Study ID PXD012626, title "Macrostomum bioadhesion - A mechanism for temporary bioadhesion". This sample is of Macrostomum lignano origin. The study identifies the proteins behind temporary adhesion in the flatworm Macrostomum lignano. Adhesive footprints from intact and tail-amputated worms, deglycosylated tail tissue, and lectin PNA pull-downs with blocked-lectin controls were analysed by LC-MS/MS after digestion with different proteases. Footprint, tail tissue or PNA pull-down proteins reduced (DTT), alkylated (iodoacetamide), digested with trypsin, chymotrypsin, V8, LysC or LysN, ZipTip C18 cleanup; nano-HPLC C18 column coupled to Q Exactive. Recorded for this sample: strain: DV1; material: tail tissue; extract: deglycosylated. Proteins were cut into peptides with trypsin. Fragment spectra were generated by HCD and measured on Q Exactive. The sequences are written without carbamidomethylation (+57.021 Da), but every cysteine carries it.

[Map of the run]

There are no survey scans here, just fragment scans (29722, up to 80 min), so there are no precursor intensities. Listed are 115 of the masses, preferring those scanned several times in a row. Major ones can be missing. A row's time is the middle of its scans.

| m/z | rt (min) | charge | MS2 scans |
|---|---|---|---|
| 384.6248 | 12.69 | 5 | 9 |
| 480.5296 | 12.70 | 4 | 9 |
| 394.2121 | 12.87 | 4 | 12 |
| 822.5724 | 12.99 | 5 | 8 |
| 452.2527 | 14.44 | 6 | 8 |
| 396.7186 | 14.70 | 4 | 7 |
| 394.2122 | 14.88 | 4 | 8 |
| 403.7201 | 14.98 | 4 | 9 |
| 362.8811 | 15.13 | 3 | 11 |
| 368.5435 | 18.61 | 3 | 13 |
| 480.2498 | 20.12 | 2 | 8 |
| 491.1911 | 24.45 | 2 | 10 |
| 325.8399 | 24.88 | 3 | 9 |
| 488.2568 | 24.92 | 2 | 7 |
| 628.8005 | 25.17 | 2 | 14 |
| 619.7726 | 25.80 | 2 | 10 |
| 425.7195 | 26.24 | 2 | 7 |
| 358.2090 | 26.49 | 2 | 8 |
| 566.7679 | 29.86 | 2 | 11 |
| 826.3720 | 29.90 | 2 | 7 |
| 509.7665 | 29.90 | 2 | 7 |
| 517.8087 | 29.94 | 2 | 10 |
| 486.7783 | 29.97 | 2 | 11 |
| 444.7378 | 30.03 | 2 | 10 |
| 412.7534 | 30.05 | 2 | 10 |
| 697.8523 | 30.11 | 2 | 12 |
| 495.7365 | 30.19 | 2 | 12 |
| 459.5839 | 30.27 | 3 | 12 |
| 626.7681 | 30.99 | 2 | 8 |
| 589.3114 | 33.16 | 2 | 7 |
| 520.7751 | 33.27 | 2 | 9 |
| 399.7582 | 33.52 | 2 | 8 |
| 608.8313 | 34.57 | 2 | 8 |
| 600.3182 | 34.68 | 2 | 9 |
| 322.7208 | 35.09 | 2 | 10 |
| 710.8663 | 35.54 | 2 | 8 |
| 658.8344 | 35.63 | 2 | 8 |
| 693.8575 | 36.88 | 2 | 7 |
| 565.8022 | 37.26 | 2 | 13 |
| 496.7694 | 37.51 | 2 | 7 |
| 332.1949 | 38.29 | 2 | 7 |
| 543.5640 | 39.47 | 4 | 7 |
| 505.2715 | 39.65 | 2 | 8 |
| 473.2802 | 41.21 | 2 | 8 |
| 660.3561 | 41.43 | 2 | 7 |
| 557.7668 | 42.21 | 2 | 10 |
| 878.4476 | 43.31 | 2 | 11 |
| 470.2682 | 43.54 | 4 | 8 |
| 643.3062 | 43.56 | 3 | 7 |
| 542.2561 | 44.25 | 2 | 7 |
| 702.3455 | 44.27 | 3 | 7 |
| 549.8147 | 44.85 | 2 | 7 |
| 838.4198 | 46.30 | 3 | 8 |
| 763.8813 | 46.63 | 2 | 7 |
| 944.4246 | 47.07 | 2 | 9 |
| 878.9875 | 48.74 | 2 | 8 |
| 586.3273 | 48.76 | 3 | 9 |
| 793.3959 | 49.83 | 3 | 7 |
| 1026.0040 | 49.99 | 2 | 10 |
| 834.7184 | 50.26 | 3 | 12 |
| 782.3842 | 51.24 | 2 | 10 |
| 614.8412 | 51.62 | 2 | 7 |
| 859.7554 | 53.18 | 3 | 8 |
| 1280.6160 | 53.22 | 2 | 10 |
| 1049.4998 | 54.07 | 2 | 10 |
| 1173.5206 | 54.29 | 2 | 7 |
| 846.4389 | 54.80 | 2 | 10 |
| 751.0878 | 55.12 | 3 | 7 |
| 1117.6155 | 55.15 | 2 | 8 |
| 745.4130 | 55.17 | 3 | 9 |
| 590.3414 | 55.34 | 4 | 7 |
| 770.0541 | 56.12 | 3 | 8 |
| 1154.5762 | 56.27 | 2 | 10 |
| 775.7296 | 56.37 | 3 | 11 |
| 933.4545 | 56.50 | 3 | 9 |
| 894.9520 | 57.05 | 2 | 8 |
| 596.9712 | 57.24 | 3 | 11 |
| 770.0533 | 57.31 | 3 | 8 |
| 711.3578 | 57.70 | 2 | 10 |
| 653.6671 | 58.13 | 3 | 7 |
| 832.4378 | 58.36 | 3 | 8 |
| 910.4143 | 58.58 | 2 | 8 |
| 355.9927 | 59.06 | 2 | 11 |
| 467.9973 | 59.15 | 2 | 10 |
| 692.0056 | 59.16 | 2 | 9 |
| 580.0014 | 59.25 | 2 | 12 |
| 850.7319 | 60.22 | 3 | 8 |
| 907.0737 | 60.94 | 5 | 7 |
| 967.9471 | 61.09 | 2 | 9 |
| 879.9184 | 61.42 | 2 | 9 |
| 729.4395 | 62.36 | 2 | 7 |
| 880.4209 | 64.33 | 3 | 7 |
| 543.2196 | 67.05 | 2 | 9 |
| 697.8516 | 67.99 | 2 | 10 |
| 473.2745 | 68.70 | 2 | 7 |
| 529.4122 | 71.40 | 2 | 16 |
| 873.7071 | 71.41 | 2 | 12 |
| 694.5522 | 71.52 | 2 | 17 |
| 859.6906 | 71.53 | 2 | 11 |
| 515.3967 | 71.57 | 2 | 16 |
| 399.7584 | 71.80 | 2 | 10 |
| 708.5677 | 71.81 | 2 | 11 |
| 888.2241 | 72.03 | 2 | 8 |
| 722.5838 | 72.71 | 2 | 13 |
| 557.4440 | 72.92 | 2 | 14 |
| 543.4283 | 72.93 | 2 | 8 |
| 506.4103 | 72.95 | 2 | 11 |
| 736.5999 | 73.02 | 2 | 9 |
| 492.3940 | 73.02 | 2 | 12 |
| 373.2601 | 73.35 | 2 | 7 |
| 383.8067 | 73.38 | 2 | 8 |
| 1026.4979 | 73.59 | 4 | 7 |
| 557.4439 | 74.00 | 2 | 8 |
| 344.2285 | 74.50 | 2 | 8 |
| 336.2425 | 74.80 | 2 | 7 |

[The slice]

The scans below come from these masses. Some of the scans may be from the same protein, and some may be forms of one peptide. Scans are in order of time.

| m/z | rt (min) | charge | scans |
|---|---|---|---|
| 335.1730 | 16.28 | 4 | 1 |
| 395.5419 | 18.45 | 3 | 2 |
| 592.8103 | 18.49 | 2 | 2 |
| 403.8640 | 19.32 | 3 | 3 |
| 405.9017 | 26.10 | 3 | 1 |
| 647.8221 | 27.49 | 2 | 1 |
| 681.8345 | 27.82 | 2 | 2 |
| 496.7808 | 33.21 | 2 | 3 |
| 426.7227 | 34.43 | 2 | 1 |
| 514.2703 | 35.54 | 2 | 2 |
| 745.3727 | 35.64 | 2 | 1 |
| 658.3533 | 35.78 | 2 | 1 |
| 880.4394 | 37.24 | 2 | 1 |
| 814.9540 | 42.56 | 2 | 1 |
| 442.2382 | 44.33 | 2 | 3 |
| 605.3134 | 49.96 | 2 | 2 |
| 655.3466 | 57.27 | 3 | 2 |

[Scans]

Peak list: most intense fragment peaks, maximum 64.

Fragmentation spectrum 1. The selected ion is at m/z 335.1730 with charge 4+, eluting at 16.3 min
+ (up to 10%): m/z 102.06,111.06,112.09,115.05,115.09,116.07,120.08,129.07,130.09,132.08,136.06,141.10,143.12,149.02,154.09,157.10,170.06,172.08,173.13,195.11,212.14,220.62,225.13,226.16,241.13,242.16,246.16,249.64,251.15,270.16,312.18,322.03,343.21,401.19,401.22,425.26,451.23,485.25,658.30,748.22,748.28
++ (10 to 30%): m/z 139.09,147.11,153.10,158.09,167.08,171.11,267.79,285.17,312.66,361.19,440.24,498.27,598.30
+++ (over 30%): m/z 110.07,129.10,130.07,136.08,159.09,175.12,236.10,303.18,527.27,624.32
Best candidate: KTWSNPPSHGAR [0.99]
Protein: Uncharacterized protein (BOX15_Mlig013047g1, A0A267GL87)
Peak assignments: imm. H (110.07) | imm. R-NH3 (112.09) | internal-GA (129.07) | y1-NH3+ (158.09) | imm. W (159.09) | y1+ (175.12) | internal-PP (195.11) | b2-H2O+ (212.14) | y4++ (220.62) | y7+++ (241.13) | y2+ (246.16) | y3-H2O+ (285.17) | y3+ (303.18) | y6++ (312.66) | y7++ (361.19) | y4+ (440.24) | b4-H2O+ (485.25) | y5+ (527.27) | y6+ (624.32)

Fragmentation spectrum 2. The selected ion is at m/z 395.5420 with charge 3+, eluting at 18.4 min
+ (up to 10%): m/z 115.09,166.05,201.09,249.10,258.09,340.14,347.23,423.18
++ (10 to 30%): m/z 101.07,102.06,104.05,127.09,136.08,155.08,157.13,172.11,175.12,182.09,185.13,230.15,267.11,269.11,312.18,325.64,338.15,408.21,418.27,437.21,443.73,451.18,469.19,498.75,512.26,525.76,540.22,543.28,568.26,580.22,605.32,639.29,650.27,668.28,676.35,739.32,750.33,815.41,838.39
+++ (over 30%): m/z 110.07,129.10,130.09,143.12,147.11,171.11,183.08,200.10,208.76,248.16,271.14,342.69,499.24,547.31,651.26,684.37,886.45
Best candidate: VAQAMHEAVTK [0.99]
Protein: Uncharacterized protein (BOX15_Mlig013047g1, A0A267GL87)
Peak assignments: imm. Q (101.07) | imm. E (102.06) | imm. M (104.05) | imm. H (110.07) | y1-H2O+ (129.10) | y1-NH3+ (130.09) | a2+ (143.12) | y1+ (147.11) | b2+ (171.11) | internal-AQ-CO (172.11) | internal-EA-H2O (183.08) | internal-AQ (200.10) | internal-EA (201.09) | y2-H2O+ (230.15) | y2+ (248.16) | internal-HE-H2O (249.10) | internal-HE (267.11) | internal-MH (269.11) | internal-AQA (271.14) | internal-HEA (338.15) | internal-AMH (340.14) | y6++ (342.69) | y3+ (347.23) | y7++ (408.21) | y4+ (418.27) | internal-HEAV (437.21) | y8++ (443.73) | internal-AMHE (469.19) | y9-H2O++ (498.75) | y9-NH3++ (499.24) | y10++ (543.28) | y5+ (547.31) | y6+ (684.37) | b7-NH3+ (750.33) | y7+ (815.41) | b8+ (838.39) | y8+ (886.45)

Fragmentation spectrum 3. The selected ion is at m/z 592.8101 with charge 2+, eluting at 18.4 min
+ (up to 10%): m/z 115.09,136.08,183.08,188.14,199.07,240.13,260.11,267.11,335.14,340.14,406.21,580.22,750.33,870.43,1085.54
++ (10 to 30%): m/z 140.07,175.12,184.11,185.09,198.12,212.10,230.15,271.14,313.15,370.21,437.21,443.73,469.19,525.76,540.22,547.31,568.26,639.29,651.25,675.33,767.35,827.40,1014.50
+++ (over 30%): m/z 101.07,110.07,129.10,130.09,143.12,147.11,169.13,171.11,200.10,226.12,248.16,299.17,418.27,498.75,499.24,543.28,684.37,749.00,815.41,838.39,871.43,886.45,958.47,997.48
Same neutral mass as scan 2, at another charge and at about the same time. Shared peaks include that scan's y2+, y4+, y5+, y6+, y7+, y8+, y8++ and y10++.
Best candidate: VAQAMHEAVTK [0.99]
Protein: Uncharacterized protein (BOX15_Mlig013047g1, A0A267GL87)
Peak assignments: imm. Q (101.07) | imm. H (110.07) | y1-H2O+ (129.10) | y1-NH3+ (130.09) | a2+ (143.12) | y1+ (147.11) | b2+ (171.11) | internal-AQ (200.10) | y2-H2O+ (230.15) | y2+ (248.16) | internal-HE (267.11) | internal-AQA (271.14) | b3+ (299.17) | internal-AMH (340.14) | b4+ (370.21) | y4+ (418.27) | internal-HEAV (437.21) | y8++ (443.73) | internal-AMHE (469.19) | y9-H2O++ (498.75) | y9-NH3++ (499.24) | y10++ (543.28) | y5+ (547.31) | y6+ (684.37) | b7-NH3+ (750.33) | b7+ (767.35) | y7+ (815.41) | b8+ (838.39) | y8+ (886.45) | y9-NH3+ (997.48) | y9+ (1014.50) | y10+ (1085.54)

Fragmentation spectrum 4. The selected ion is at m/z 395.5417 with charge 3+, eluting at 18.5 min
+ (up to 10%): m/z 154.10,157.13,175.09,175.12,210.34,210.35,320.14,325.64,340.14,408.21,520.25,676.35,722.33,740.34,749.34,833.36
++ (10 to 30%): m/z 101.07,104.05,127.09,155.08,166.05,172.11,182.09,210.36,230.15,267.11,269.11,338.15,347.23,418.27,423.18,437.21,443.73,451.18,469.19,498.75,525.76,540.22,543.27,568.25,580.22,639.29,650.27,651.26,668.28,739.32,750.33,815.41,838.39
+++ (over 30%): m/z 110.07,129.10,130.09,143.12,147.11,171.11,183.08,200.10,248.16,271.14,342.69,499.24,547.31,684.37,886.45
The same precursor as scan 2 and at about the same time. Recurring here: that scan's y5+, y6+, y6++, y7+, y7++, y8+, y8++ and y10++.
Best candidate: VAQAMHEAVTK [0.99]
Protein: Uncharacterized protein (BOX15_Mlig013047g1, A0A267GL87)
Peak assignments: imm. Q (101.07) | imm. M (104.05) | imm. H (110.07) | y1-H2O+ (129.10) | y1-NH3+ (130.09) | a2+ (143.12) | y1+ (147.11) | b2+ (171.11) | internal-AQ-CO (172.11) | internal-AQ (200.10) | y2-H2O+ (230.15) | y2+ (248.16) | internal-HE (267.11) | internal-MH (269.11) | internal-AQA (271.14) | internal-HEA-H2O (320.14) | internal-HEA (338.15) | internal-AMH (340.14) | y6++ (342.69) | y3+ (347.23) | y7++ (408.21) | y4+ (418.27) | internal-HEAV (437.21) | y8++ (443.73) | internal-AMHE (469.19) | y9-H2O++ (498.75) | y9-NH3++ (499.24) | y10++ (543.27) | y5+ (547.31) | y6+ (684.37) | b7-H2O+ (749.34) | b7-NH3+ (750.33) | y7+ (815.41) | b8+ (838.39) | y8+ (886.45)

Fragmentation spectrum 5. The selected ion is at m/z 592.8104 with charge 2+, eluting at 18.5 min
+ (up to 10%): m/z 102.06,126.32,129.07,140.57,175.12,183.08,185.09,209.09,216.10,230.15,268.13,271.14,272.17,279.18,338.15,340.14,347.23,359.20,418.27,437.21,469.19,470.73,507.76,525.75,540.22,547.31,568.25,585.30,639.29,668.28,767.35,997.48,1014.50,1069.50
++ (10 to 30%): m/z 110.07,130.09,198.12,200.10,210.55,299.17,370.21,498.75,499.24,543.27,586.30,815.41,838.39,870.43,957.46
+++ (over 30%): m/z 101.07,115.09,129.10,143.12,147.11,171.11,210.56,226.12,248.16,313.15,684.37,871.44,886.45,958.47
The same precursor as scan 3 and at about the same time. Shared peaks include scan 3's y2+, y4+, y5+, y6+, y7+, y8+, y9+ and y10++.
Best candidate: VAQAMHEAVTK [0.99]
Protein: Uncharacterized protein (BOX15_Mlig013047g1, A0A267GL87)
Peak assignments: imm. Q (101.07) | imm. E (102.06) | imm. H (110.07) | y1-H2O+ (129.10) | y1-NH3+ (130.09) | a2+ (143.12) | y1+ (147.11) | b2+ (171.11) | y2-H2O+ (230.15) | y2+ (248.16) | internal-AQA (271.14) | b3+ (299.17) | internal-HEA (338.15) | internal-AMH (340.14) | y3+ (347.23) | b4+ (370.21) | y4+ (418.27) | internal-HEAV (437.21) | internal-AMHE (469.19) | y9-H2O++ (498.75) | y9-NH3++ (499.24) | y9++ (507.76) | y10++ (543.27) | y5+ (547.31) | y6+ (684.37) | b7+ (767.35) | y7+ (815.41) | b8+ (838.39) | y8+ (886.45) | y9-NH3+ (997.48) | y9+ (1014.50)

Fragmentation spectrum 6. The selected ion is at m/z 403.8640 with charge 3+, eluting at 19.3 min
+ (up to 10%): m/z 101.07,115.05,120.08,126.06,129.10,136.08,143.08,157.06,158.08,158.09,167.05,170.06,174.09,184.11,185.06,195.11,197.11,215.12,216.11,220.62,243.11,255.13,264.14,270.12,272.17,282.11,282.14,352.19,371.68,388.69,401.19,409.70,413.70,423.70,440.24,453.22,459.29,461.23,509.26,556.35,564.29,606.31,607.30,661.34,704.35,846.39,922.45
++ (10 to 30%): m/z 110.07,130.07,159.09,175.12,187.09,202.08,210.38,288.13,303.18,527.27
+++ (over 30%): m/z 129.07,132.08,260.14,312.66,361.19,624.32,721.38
Relative to scan 1, the neutral mass is about 128.09 Da lighter. Shared peaks include scan 1's y1+, y3+, y4+, y4++, y5+, y6+, y6++ and y7++.
Best candidate: TWSNPPSHGAR [0.99]
Protein: Uncharacterized protein (BOX15_Mlig013047g1, A0A267GL87)
Peak assignments: internal-GA-CO (101.07) | imm. H (110.07) | internal-GA (129.07) | y1-NH3+ (158.09) | imm. W (159.09) | internal-SN-CO (174.09) | y1+ (175.12) | internal-PP (195.11) | internal-SN (202.08) | y4++ (220.62) | y5-H2O++ (255.13) | a2+ (260.14) | y5++ (264.14) | b2-H2O+ (270.12) | internal-PPS (282.14) | b2+ (288.13) | y3+ (303.18) | y6++ (312.66) | y7-H2O++ (352.19) | y7++ (361.19) | y8-NH3++ (409.70) | y4+ (440.24) | y9-NH3++ (453.22) | y5-H2O+ (509.26) | y5+ (527.27) | y6-H2O+ (606.31) | y6-NH3+ (607.30) | y6+ (624.32) | y7-NH3+ (704.35) | y7+ (721.38) | y9+ (922.45)

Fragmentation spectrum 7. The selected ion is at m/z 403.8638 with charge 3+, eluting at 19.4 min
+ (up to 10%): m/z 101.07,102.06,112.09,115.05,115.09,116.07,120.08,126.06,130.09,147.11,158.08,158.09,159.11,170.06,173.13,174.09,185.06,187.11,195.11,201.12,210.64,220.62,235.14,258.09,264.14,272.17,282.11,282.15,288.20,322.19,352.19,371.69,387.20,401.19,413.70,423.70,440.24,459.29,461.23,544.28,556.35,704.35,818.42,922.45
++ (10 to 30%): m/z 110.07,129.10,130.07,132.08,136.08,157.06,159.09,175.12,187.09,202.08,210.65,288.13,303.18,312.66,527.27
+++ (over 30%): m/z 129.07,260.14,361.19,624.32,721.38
Same precursor as scan 6 and at about the same time. Recurring here: that scan's y4++, y5+, y5++, y6+, y6++, y7+, y7++ and y9+.
Best candidate: TWSNPPSHGAR [0.99]
Protein: Uncharacterized protein (BOX15_Mlig013047g1, A0A267GL87)
Peak assignments: internal-GA-CO (101.07) | imm. H (110.07) | imm. R-NH3 (112.09) | internal-GA (129.07) | y1-NH3+ (158.09) | imm. W (159.09) | internal-SN-CO (174.09) | y1+ (175.12) | internal-PP (195.11) | internal-SN (202.08) | y4++ (220.62) | a2+ (260.14) | y5++ (264.14) | internal-PPS (282.15) | b2+ (288.13) | y3+ (303.18) | y6++ (312.66) | y7-H2O++ (352.19) | y7++ (361.19) | y4+ (440.24) | y5+ (527.27) | y6+ (624.32) | y7-NH3+ (704.35) | y7+ (721.38) | y9+ (922.45)

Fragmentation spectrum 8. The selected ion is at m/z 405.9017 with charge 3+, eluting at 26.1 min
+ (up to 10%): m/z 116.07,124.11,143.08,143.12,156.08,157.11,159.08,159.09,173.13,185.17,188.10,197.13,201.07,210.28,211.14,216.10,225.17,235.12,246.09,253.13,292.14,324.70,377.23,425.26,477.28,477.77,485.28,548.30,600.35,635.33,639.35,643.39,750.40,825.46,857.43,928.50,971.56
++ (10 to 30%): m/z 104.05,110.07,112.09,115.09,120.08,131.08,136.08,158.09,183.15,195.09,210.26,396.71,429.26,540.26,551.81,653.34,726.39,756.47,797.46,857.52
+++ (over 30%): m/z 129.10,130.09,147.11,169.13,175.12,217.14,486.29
Best candidate: LMNTIRPGSVK [0.99]
Protein: Uncharacterized protein (BOX15_Mlig015977g1, A0A267DB25)
Peak assignments: imm. M (104.05) | imm. R-NH3 (112.09) | y1-H2O+ (129.10) | y1-NH3+ (130.09) | y1+ (147.11) | a2+ (217.14) | y8++ (429.26) | y9-H2O++ (477.28) | y9-NH3++ (477.77) | internal-NTIR (485.28) | y9++ (486.29) | y10++ (551.81) | y6+ (643.39) | y7+ (756.47) | y8+ (857.52) | y9+ (971.56)

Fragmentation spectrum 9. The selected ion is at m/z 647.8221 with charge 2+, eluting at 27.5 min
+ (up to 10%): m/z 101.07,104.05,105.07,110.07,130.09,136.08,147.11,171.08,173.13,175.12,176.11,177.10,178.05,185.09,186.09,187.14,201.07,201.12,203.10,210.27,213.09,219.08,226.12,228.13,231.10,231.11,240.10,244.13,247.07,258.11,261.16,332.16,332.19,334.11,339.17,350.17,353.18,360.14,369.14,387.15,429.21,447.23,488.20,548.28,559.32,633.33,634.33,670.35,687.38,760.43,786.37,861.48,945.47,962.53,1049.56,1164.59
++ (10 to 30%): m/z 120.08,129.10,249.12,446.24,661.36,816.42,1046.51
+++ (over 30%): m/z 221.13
Best candidate: TFTEEQLNANK [0.90]
Protein: Uncharacterized protein (BOX15_Mlig015977g1, A0A267DB25)
Peak assignments: imm. Q (101.07) | imm. F (120.08) | y1-H2O+ (129.10) | y1-NH3+ (130.09) | y1+ (147.11) | internal-NA (186.09) | internal-TE-CO (203.10) | internal-TE-H2O (213.09) | a2+ (221.13) | internal-LN (228.13) | internal-TE (231.10) | b2-H2O+ (231.11) | internal-EQ-H2O (240.10) | y2-NH3+ (244.13) | b2+ (249.12) | internal-EQ (258.11) | y2+ (261.16) | b3-H2O+ (332.16) | y3+ (332.19) | b3+ (350.17) | internal-TEE (360.14) | internal-EEQ-H2O (369.14) | internal-EEQ (387.15) | y4-NH3+ (429.21) | y4+ (446.24) | internal-TEEQ (488.20) | y5+ (559.32) | y6-NH3+ (670.35) | y6+ (687.38) | y7+ (816.42) | y8+ (945.47) | y9+ (1046.51)

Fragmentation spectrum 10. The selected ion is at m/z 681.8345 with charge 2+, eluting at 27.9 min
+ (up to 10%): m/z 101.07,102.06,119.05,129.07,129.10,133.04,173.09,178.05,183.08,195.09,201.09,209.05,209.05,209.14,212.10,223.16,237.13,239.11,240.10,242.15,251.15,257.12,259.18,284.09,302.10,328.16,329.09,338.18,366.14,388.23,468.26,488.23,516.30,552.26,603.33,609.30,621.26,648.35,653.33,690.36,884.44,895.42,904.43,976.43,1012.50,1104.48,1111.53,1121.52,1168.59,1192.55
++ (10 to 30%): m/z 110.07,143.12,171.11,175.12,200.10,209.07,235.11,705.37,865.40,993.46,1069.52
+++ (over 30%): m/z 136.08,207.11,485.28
Best candidate: GIAQQCGYPNVR [0.99]
Protein: Uncharacterized protein (BOX15_Mlig013047g1, A0A267GL87)
Peak assignments: imm. Q (101.07) | imm. C(cam) (133.04) | imm. Y (136.08) | a2+ (143.12) | b2+ (171.11) | y1+ (175.12) | internal-AQ (200.10) | internal-PN (212.10) | b3+ (242.15) | internal-QQ (257.12) | internal-AQQ (328.16) | y3+ (388.23) | y4-NH3+ (468.26) | y4+ (485.28) | y5+ (648.35) | y11++ (653.33) | y6+ (705.37) | y7+ (865.40) | y8-NH3+ (976.43) | y8+ (993.46) | y9-NH3+ (1104.48) | y9+ (1121.52) | y10+ (1192.55)

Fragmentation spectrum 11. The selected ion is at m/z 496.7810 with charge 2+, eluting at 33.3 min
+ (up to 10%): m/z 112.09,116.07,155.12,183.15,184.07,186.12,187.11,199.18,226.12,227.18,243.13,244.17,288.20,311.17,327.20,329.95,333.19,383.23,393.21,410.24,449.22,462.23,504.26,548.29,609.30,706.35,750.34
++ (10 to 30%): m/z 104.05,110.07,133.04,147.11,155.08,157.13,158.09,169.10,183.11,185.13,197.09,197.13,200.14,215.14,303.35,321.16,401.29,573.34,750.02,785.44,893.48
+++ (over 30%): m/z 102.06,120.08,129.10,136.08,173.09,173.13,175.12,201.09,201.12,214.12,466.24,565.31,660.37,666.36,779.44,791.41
Best candidate: VNLTVGAYR [0.99]
Protein: Uncharacterized protein (BOX15_Mlig013047g1, A0A267GL87)
Peak assignments: imm. R-NH3 (112.09) | imm. Y (136.08) | y1-NH3+ (158.09) | internal-TV-CO (173.13) | y1+ (175.12) | internal-TV-H2O (183.11) | a2+ (186.12) | b2-NH3+ (197.09) | internal-LT-H2O (197.13) | internal-TV (201.12) | b2+ (214.12) | internal-LT (215.14) | y2-NH3+ (321.16) | b3+ (327.20) | b4-H2O+ (410.24) | y4-NH3+ (449.22) | y4+ (466.24) | y5-NH3+ (548.29) | y5+ (565.31) | y6+ (666.36) | y7+ (779.44) | y8+ (893.48)

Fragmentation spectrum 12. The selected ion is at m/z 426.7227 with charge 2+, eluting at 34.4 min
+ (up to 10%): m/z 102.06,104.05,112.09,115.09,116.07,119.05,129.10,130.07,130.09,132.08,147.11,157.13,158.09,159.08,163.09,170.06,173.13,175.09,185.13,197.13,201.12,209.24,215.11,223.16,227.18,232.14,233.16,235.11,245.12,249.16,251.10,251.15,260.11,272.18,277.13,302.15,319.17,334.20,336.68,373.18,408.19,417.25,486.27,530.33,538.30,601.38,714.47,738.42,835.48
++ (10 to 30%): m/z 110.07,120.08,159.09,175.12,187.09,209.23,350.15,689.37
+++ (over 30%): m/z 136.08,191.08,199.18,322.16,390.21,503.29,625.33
Best candidate: YWLASGR [0.99]
Protein: Uncharacterized protein (BOX15_Mlig013047g1, A0A267GL87)
Peak assignments: imm. R-NH3 (112.09) | imm. Y (136.08) | internal-LA-CO (157.13) | y1-NH3+ (158.09) | internal-AS (159.08) | imm. W (159.09) | y1+ (175.12) | internal-LA (185.13) | y2-NH3+ (215.11) | y2+ (232.14) | y3-NH3+ (302.15) | y3+ (319.17) | a2+ (322.16) | y6-NH3++ (336.68) | b2+ (350.15) | y4-NH3+ (373.18) | y4+ (390.21) | y5-NH3+ (486.27) | y5+ (503.29) | y6+ (689.37)

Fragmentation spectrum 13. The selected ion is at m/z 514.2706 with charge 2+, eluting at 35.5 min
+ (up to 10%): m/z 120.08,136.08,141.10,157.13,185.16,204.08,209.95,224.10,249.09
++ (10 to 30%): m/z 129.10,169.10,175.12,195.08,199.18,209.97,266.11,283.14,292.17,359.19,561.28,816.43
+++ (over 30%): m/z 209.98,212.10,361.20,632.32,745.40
Best candidate: NPALAAEWR [0.99]
Protein: Uncharacterized protein (BOX15_Mlig013047g1, A0A267GL87)
Peak assignments: internal-PA-CO (141.10) | internal-PA (169.10) | y1+ (175.12) | b2-NH3+ (195.08) | b2+ (212.10) | b3-NH3+ (266.11) | b3+ (283.14) | y2+ (361.20) | y4+ (561.28) | y5+ (632.32) | y6+ (745.40) | y7+ (816.43)

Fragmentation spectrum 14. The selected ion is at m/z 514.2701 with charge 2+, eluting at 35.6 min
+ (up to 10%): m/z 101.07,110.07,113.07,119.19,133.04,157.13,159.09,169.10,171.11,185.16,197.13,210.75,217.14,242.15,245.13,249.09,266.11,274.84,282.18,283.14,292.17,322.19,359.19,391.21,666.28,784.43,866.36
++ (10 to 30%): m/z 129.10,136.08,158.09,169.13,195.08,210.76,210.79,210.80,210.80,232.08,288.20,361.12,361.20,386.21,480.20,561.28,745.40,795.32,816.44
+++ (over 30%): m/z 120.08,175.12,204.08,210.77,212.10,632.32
Same precursor as scan 13 and at about the same time. Recurring here: that scan's b2+, b3+, y1+, y2+, y4+, y5+, y6+ and y7+.
Best candidate: NPALAAEWR [0.99]
Protein: Uncharacterized protein (BOX15_Mlig013047g1, A0A267GL87)
Peak assignments: y1-NH3+ (158.09) | imm. W (159.09) | y1+ (175.12) | b2-NH3+ (195.08) | b2+ (212.10) | b3-NH3+ (266.11) | internal-PAL (282.18) | b3+ (283.14) | y2+ (361.20) | y4+ (561.28) | y5+ (632.32) | y6+ (745.40) | y7+ (816.44)

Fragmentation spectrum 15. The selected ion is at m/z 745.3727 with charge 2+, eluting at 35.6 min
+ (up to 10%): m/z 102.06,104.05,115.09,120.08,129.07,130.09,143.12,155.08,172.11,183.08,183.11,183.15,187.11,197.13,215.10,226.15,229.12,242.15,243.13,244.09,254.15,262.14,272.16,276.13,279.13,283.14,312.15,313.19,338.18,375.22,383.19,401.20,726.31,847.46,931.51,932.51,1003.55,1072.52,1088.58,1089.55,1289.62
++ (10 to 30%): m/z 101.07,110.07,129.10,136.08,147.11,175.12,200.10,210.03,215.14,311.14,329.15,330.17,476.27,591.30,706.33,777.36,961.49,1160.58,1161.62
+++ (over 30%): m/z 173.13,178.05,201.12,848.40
Best candidate: TVEAQLAADDTLDK [0.99]
Protein: Uncharacterized protein (BOX15_Mlig013047g1, A0A267GL87)
Peak assignments: imm. Q (101.07) | imm. E (102.06) | y1-H2O+ (129.10) | y1-NH3+ (130.09) | y1+ (147.11) | internal-AQ-CO (172.11) | a2+ (173.13) | b2-H2O+ (183.11) | internal-TL-H2O (197.13) | internal-AQ (200.10) | b2+ (201.12) | internal-TL (215.14) | internal-VE (229.12) | internal-QL (242.15) | y2+ (262.14) | internal-EAQ-H2O (311.14) | b3-H2O+ (312.15) | internal-AQL (313.19) | internal-EAQ (329.15) | b3+ (330.17) | y3+ (375.22) | b4-H2O+ (383.19) | b4+ (401.20) | y4+ (476.27) | y5+ (591.30) | y6+ (706.33) | y7+ (777.36) | y8+ (848.40) | y9+ (961.49) | y10-NH3+ (1072.52) | y10+ (1089.55) | y11+ (1160.58) | y12+ (1289.62)

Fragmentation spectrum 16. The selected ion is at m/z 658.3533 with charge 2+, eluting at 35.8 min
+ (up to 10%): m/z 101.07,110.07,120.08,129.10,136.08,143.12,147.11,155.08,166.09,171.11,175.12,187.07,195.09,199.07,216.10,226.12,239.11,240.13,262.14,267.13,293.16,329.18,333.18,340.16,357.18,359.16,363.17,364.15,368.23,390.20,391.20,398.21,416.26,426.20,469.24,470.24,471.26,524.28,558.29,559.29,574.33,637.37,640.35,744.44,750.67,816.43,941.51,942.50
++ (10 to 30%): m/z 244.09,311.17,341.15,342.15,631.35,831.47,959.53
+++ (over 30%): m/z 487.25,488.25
Best candidate: ADGIQSLGGTGALR [0.99]
Protein: Uncharacterized protein (BOX15_Mlig013047g1, A0A267GL87)
Peak assignments: imm. Q (101.07) | y1+ (175.12) | b2+ (187.07) | a3+ (216.10) | b3+ (244.09) | a4+ (329.18) | b4+ (357.18) | y4+ (416.26) | y10-H2O++ (471.26) | y6+ (574.33) | y7+ (631.35) | y8+ (744.44) | y9+ (831.47) | y10-H2O+ (941.51) | y10-NH3+ (942.50) | y10+ (959.53)

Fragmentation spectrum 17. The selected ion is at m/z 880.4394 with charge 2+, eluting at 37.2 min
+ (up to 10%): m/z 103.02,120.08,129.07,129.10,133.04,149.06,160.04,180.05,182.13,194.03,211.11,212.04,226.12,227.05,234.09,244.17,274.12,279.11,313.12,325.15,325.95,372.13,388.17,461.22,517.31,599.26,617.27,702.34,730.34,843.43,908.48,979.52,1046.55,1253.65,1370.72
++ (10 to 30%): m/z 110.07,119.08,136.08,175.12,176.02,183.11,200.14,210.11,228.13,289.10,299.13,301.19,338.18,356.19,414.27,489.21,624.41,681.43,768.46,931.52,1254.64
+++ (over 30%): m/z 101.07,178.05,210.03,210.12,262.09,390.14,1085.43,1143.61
Best candidate: TCQVQPDYSGPILGPK [0.99]
Protein: Uncharacterized protein (BOX15_Mlig015977g1, A0A267DB25)
Peak assignments: imm. Q (101.07) | y1-H2O+ (129.10) | imm. C(cam) (133.04) | imm. Y (136.08) | internal-QV-CO (200.14) | internal-QP (226.12) | internal-QV (228.13) | a2+ (234.09) | y2+ (244.17) | b2+ (262.09) | internal-CQ (289.10) | y3+ (301.19) | internal-QVQ (356.19) | b3-H2O+ (372.13) | internal-CQV (388.17) | b3+ (390.14) | y4+ (414.27) | a4+ (461.22) | b4+ (489.21) | b5-H2O+ (599.26) | b5+ (617.27) | y6+ (624.41) | y7+ (681.43) | y8+ (768.46) | y9+ (931.52) | y10+ (1046.55) | y11+ (1143.61) | y12-H2O+ (1253.65) | y12-NH3+ (1254.64) | y13+ (1370.72)

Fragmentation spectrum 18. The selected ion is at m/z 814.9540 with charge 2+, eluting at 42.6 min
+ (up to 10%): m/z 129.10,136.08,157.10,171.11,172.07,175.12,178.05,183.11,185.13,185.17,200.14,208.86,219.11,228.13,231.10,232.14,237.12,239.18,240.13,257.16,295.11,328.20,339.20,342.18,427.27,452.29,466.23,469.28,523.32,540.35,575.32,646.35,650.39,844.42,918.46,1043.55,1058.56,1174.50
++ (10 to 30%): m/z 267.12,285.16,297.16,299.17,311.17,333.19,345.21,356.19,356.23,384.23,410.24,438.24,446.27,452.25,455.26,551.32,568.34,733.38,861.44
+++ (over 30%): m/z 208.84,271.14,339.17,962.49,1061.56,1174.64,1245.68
Best candidate: VGNLAIVTQSAEITGR [0.99]
Protein: Uncharacterized protein (BOX15_Mlig013047g1, A0A267GL87)
Peak assignments: a2+ (129.10) | b2+ (157.10) | internal-GN (172.07) | y1+ (175.12) | internal-LA (185.13) | internal-NL-CO (200.14) | internal-NL (228.13) | y2+ (232.14) | b3+ (271.14) | internal-GNL (285.16) | internal-NLA (299.17) | y3+ (333.19) | internal-GNLA (356.19) | a4+ (356.23) | b4+ (384.23) | a5+ (427.27) | b5-NH3+ (438.24) | y4+ (446.27) | b5+ (455.26) | a6+ (540.35) | b6-NH3+ (551.32) | b6+ (568.34) | y5+ (575.32) | y6+ (646.35) | b7-NH3+ (650.39) | y7+ (733.38) | y8-NH3+ (844.42) | y8+ (861.44) | y9+ (962.49) | y10-H2O+ (1043.55) | y10+ (1061.56) | y11+ (1174.64) | y12+ (1245.68)

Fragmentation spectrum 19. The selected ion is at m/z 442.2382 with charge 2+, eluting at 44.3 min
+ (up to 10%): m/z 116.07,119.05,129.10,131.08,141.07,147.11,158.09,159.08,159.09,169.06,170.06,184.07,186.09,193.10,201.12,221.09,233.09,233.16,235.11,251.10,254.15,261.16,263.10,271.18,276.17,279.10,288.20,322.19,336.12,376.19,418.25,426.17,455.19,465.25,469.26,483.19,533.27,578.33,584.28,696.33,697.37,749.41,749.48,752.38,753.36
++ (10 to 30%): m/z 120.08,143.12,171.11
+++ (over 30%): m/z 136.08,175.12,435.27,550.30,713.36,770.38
Best candidate: LGYDFLR [0.99]
Protein: Uncharacterized protein (BOX15_Mlig013047g1, A0A267GL87)
Peak assignments: imm. F (120.08) | imm. Y (136.08) | a2+ (143.12) | y1-NH3+ (158.09) | b2+ (171.11) | y1+ (175.12) | internal-GY-CO (193.10) | internal-GY (221.09) | internal-FL-CO (233.16) | internal-DF-CO (235.11) | internal-YD-CO (251.10) | internal-FL (261.16) | internal-DF (263.10) | y2-NH3+ (271.18) | internal-YD (279.10) | y2+ (288.20) | internal-GYD (336.12) | internal-DFL (376.19) | y3-NH3+ (418.25) | internal-YDF (426.17) | y3+ (435.27) | internal-GYDF (483.19) | y4-NH3+ (533.27) | y4+ (550.30) | y5-NH3+ (696.33) | y5+ (713.36) | y6-H2O+ (752.38) | y6-NH3+ (753.36) | y6+ (770.38)

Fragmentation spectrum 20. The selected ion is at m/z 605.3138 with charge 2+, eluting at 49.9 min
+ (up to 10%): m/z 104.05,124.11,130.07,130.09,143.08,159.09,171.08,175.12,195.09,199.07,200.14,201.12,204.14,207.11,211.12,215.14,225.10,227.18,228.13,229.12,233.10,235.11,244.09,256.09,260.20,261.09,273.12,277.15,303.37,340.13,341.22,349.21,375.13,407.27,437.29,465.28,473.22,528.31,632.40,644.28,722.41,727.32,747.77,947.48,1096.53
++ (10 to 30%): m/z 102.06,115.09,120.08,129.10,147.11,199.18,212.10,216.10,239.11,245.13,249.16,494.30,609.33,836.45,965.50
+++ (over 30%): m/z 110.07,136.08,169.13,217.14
Best candidate: LMENIDSFLK [0.99]
Protein: Uncharacterized protein (BOX15_Mlig015977g1, A0A267DB25)
Peak assignments: imm. E (102.06) | imm. M (104.05) | imm. F (120.08) | y1-H2O+ (129.10) | y1-NH3+ (130.09) | y1+ (147.11) | a2+ (217.14) | b2+ (245.13) | y2+ (260.20) | internal-MEN (375.13) | y3+ (407.27) | y4+ (494.30) | y5+ (609.33) | y6+ (722.41) | y7+ (836.45) | y8-H2O+ (947.48) | y8+ (965.50) | y9+ (1096.53)

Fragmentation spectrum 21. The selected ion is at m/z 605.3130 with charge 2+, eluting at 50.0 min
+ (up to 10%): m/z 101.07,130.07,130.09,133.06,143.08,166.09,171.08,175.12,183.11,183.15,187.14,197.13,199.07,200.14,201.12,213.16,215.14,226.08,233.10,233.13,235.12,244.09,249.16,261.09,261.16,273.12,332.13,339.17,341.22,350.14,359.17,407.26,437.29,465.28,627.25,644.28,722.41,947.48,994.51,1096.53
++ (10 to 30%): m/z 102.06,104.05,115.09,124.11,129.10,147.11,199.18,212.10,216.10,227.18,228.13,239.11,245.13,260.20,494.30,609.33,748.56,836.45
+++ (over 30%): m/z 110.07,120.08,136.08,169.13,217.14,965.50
The same precursor as scan 20 and at about the same time. The peaks in common include that scan's y2+, y3+, y4+, y5+, y6+, y7+, y8+ and y9+.
Best candidate: LMENIDSFLK [0.99]
Protein: Uncharacterized protein (BOX15_Mlig015977g1, A0A267DB25)
Peak assignments: imm. E (102.06) | imm. M (104.05) | imm. F (120.08) | y1-H2O+ (129.10) | y1-NH3+ (130.09) | y1+ (147.11) | a2+ (217.14) | b2+ (245.13) | y2+ (260.20) | internal-DSF-H2O (332.13) | internal-DSF (350.14) | y3+ (407.26) | y4+ (494.30) | y5+ (609.33) | y6+ (722.41) | y7+ (836.45) | y8-H2O+ (947.48) | y8+ (965.50) | y9+ (1096.53)

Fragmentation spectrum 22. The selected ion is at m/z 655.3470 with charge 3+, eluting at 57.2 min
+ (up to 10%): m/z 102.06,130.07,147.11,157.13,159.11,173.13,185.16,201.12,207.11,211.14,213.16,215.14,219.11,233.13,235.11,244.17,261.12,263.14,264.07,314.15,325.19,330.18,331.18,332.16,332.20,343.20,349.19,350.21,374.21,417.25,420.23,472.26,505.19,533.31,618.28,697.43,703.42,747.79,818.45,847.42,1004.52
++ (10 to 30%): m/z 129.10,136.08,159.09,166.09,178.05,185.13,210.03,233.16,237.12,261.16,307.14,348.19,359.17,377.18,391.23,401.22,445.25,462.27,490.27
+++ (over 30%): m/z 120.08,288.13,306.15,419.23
Best candidate: TKPYEDLLWDGILLCK [0.99]
Protein: Uncharacterized protein (BOX15_Mlig015977g1, A0A267DB25)
Peak assignments: imm. E (102.06) | y1-H2O+ (129.10) | imm. Y (136.08) | y1+ (147.11) | imm. W (159.09) | b4-NH3++ (237.12) | y2+ (307.14) | y3+ (420.23) | a4+ (462.27) | b4-H2O+ (472.26) | b4+ (490.27) | y4+ (533.31) | y6+ (703.42) | y7+ (818.45) | b7+ (847.42) | y8+ (1004.52)

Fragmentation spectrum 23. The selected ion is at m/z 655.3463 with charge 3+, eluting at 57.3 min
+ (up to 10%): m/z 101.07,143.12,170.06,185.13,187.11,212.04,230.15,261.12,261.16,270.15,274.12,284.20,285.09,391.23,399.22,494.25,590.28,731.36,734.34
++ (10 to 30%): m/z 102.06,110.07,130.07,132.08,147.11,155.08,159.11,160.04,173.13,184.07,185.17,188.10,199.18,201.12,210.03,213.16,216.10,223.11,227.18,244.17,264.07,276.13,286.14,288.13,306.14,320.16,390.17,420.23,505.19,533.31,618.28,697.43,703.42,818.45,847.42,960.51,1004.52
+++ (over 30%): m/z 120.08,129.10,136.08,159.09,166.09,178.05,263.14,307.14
The same precursor as scan 22 and at about the same time. Shared peaks include that scan's b7+, y1+, y2+, y3+, y4+, y6+, y7+ and y8+.
Best candidate: TKPYEDLLWDGILLCK [0.99]
Protein: Uncharacterized protein (BOX15_Mlig015977g1, A0A267DB25)
Peak assignments: imm. E (102.06) | y1-H2O+ (129.10) | imm. Y (136.08) | y1+ (147.11) | imm. W (159.09) | b2+ (230.15) | internal-GIL (284.20) | internal-DGI (286.14) | y2+ (307.14) | internal-PYE (390.17) | internal-DGIL (399.22) | y3+ (420.23) | y8-NH3++ (494.25) | internal-PYED (505.19) | y4+ (533.31) | internal-PYEDL (618.28) | y6+ (703.42) | internal-PYEDLL (731.36) | b6+ (734.34) | y7+ (818.45) | b7+ (847.42) | b8+ (960.51) | y8+ (1004.52)

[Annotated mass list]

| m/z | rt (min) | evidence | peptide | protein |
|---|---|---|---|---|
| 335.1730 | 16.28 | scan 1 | KTWSNPPSHGAR | Uncharacterized protein (A0A267GL87) |
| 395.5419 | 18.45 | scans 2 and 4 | VAQAMHEAVTK | Uncharacterized protein (A0A267GL87) |
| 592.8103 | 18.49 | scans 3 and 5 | VAQAMHEAVTK | Uncharacterized protein (A0A267GL87) |
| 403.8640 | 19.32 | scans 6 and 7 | TWSNPPSHGAR | Uncharacterized protein (A0A267GL87) |
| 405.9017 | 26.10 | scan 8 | LMNTIRPGSVK | Uncharacterized protein (A0A267DB25) |
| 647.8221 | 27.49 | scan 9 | TFTEEQLNANK | Uncharacterized protein (A0A267DB25) |
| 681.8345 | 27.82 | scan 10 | GIAQQCGYPNVR | Uncharacterized protein (A0A267GL87) |
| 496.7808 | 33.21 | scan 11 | VNLTVGAYR | Uncharacterized protein (A0A267GL87) |
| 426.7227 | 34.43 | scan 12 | YWLASGR | Uncharacterized protein (A0A267GL87) |
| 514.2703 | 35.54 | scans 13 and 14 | NPALAAEWR | Uncharacterized protein (A0A267GL87) |
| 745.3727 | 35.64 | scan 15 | TVEAQLAADDTLDK | Uncharacterized protein (A0A267GL87) |
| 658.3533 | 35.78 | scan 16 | ADGIQSLGGTGALR | Uncharacterized protein (A0A267GL87) |
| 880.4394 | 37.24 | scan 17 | TCQVQPDYSGPILGPK | Uncharacterized protein (A0A267DB25) |
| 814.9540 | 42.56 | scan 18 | VGNLAIVTQSAEITGR | Uncharacterized protein (A0A267GL87) |
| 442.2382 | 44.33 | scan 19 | LGYDFLR | Uncharacterized protein (A0A267GL87) |
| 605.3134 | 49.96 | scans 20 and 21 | LMENIDSFLK | Uncharacterized protein (A0A267DB25) |
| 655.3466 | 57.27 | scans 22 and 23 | TKPYEDLLWDGILLCK | Uncharacterized protein (A0A267DB25) |

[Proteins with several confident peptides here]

- Scans 1, 2, 3, 4, 5, 6, 7, 10, 11, 12, 13, 14, 15, 16, 18 and 19: 11 peptides of Uncharacterized protein (BOX15_Mlig013047g1, A0A267GL87). These scans cover residues 32-40, 54-67, 99-119, 139-150, 154-160, 261-276, 287-298, 306-314 and 394-404 of its 407 residues.
- Scans 8, 9, 17, 20, 21, 22 and 23: 5 peptides of Uncharacterized protein (BOX15_Mlig015977g1, A0A267DB25). These scans cover residues 45-71, 83-92, 129-144 and 152-162 of its 190 residues.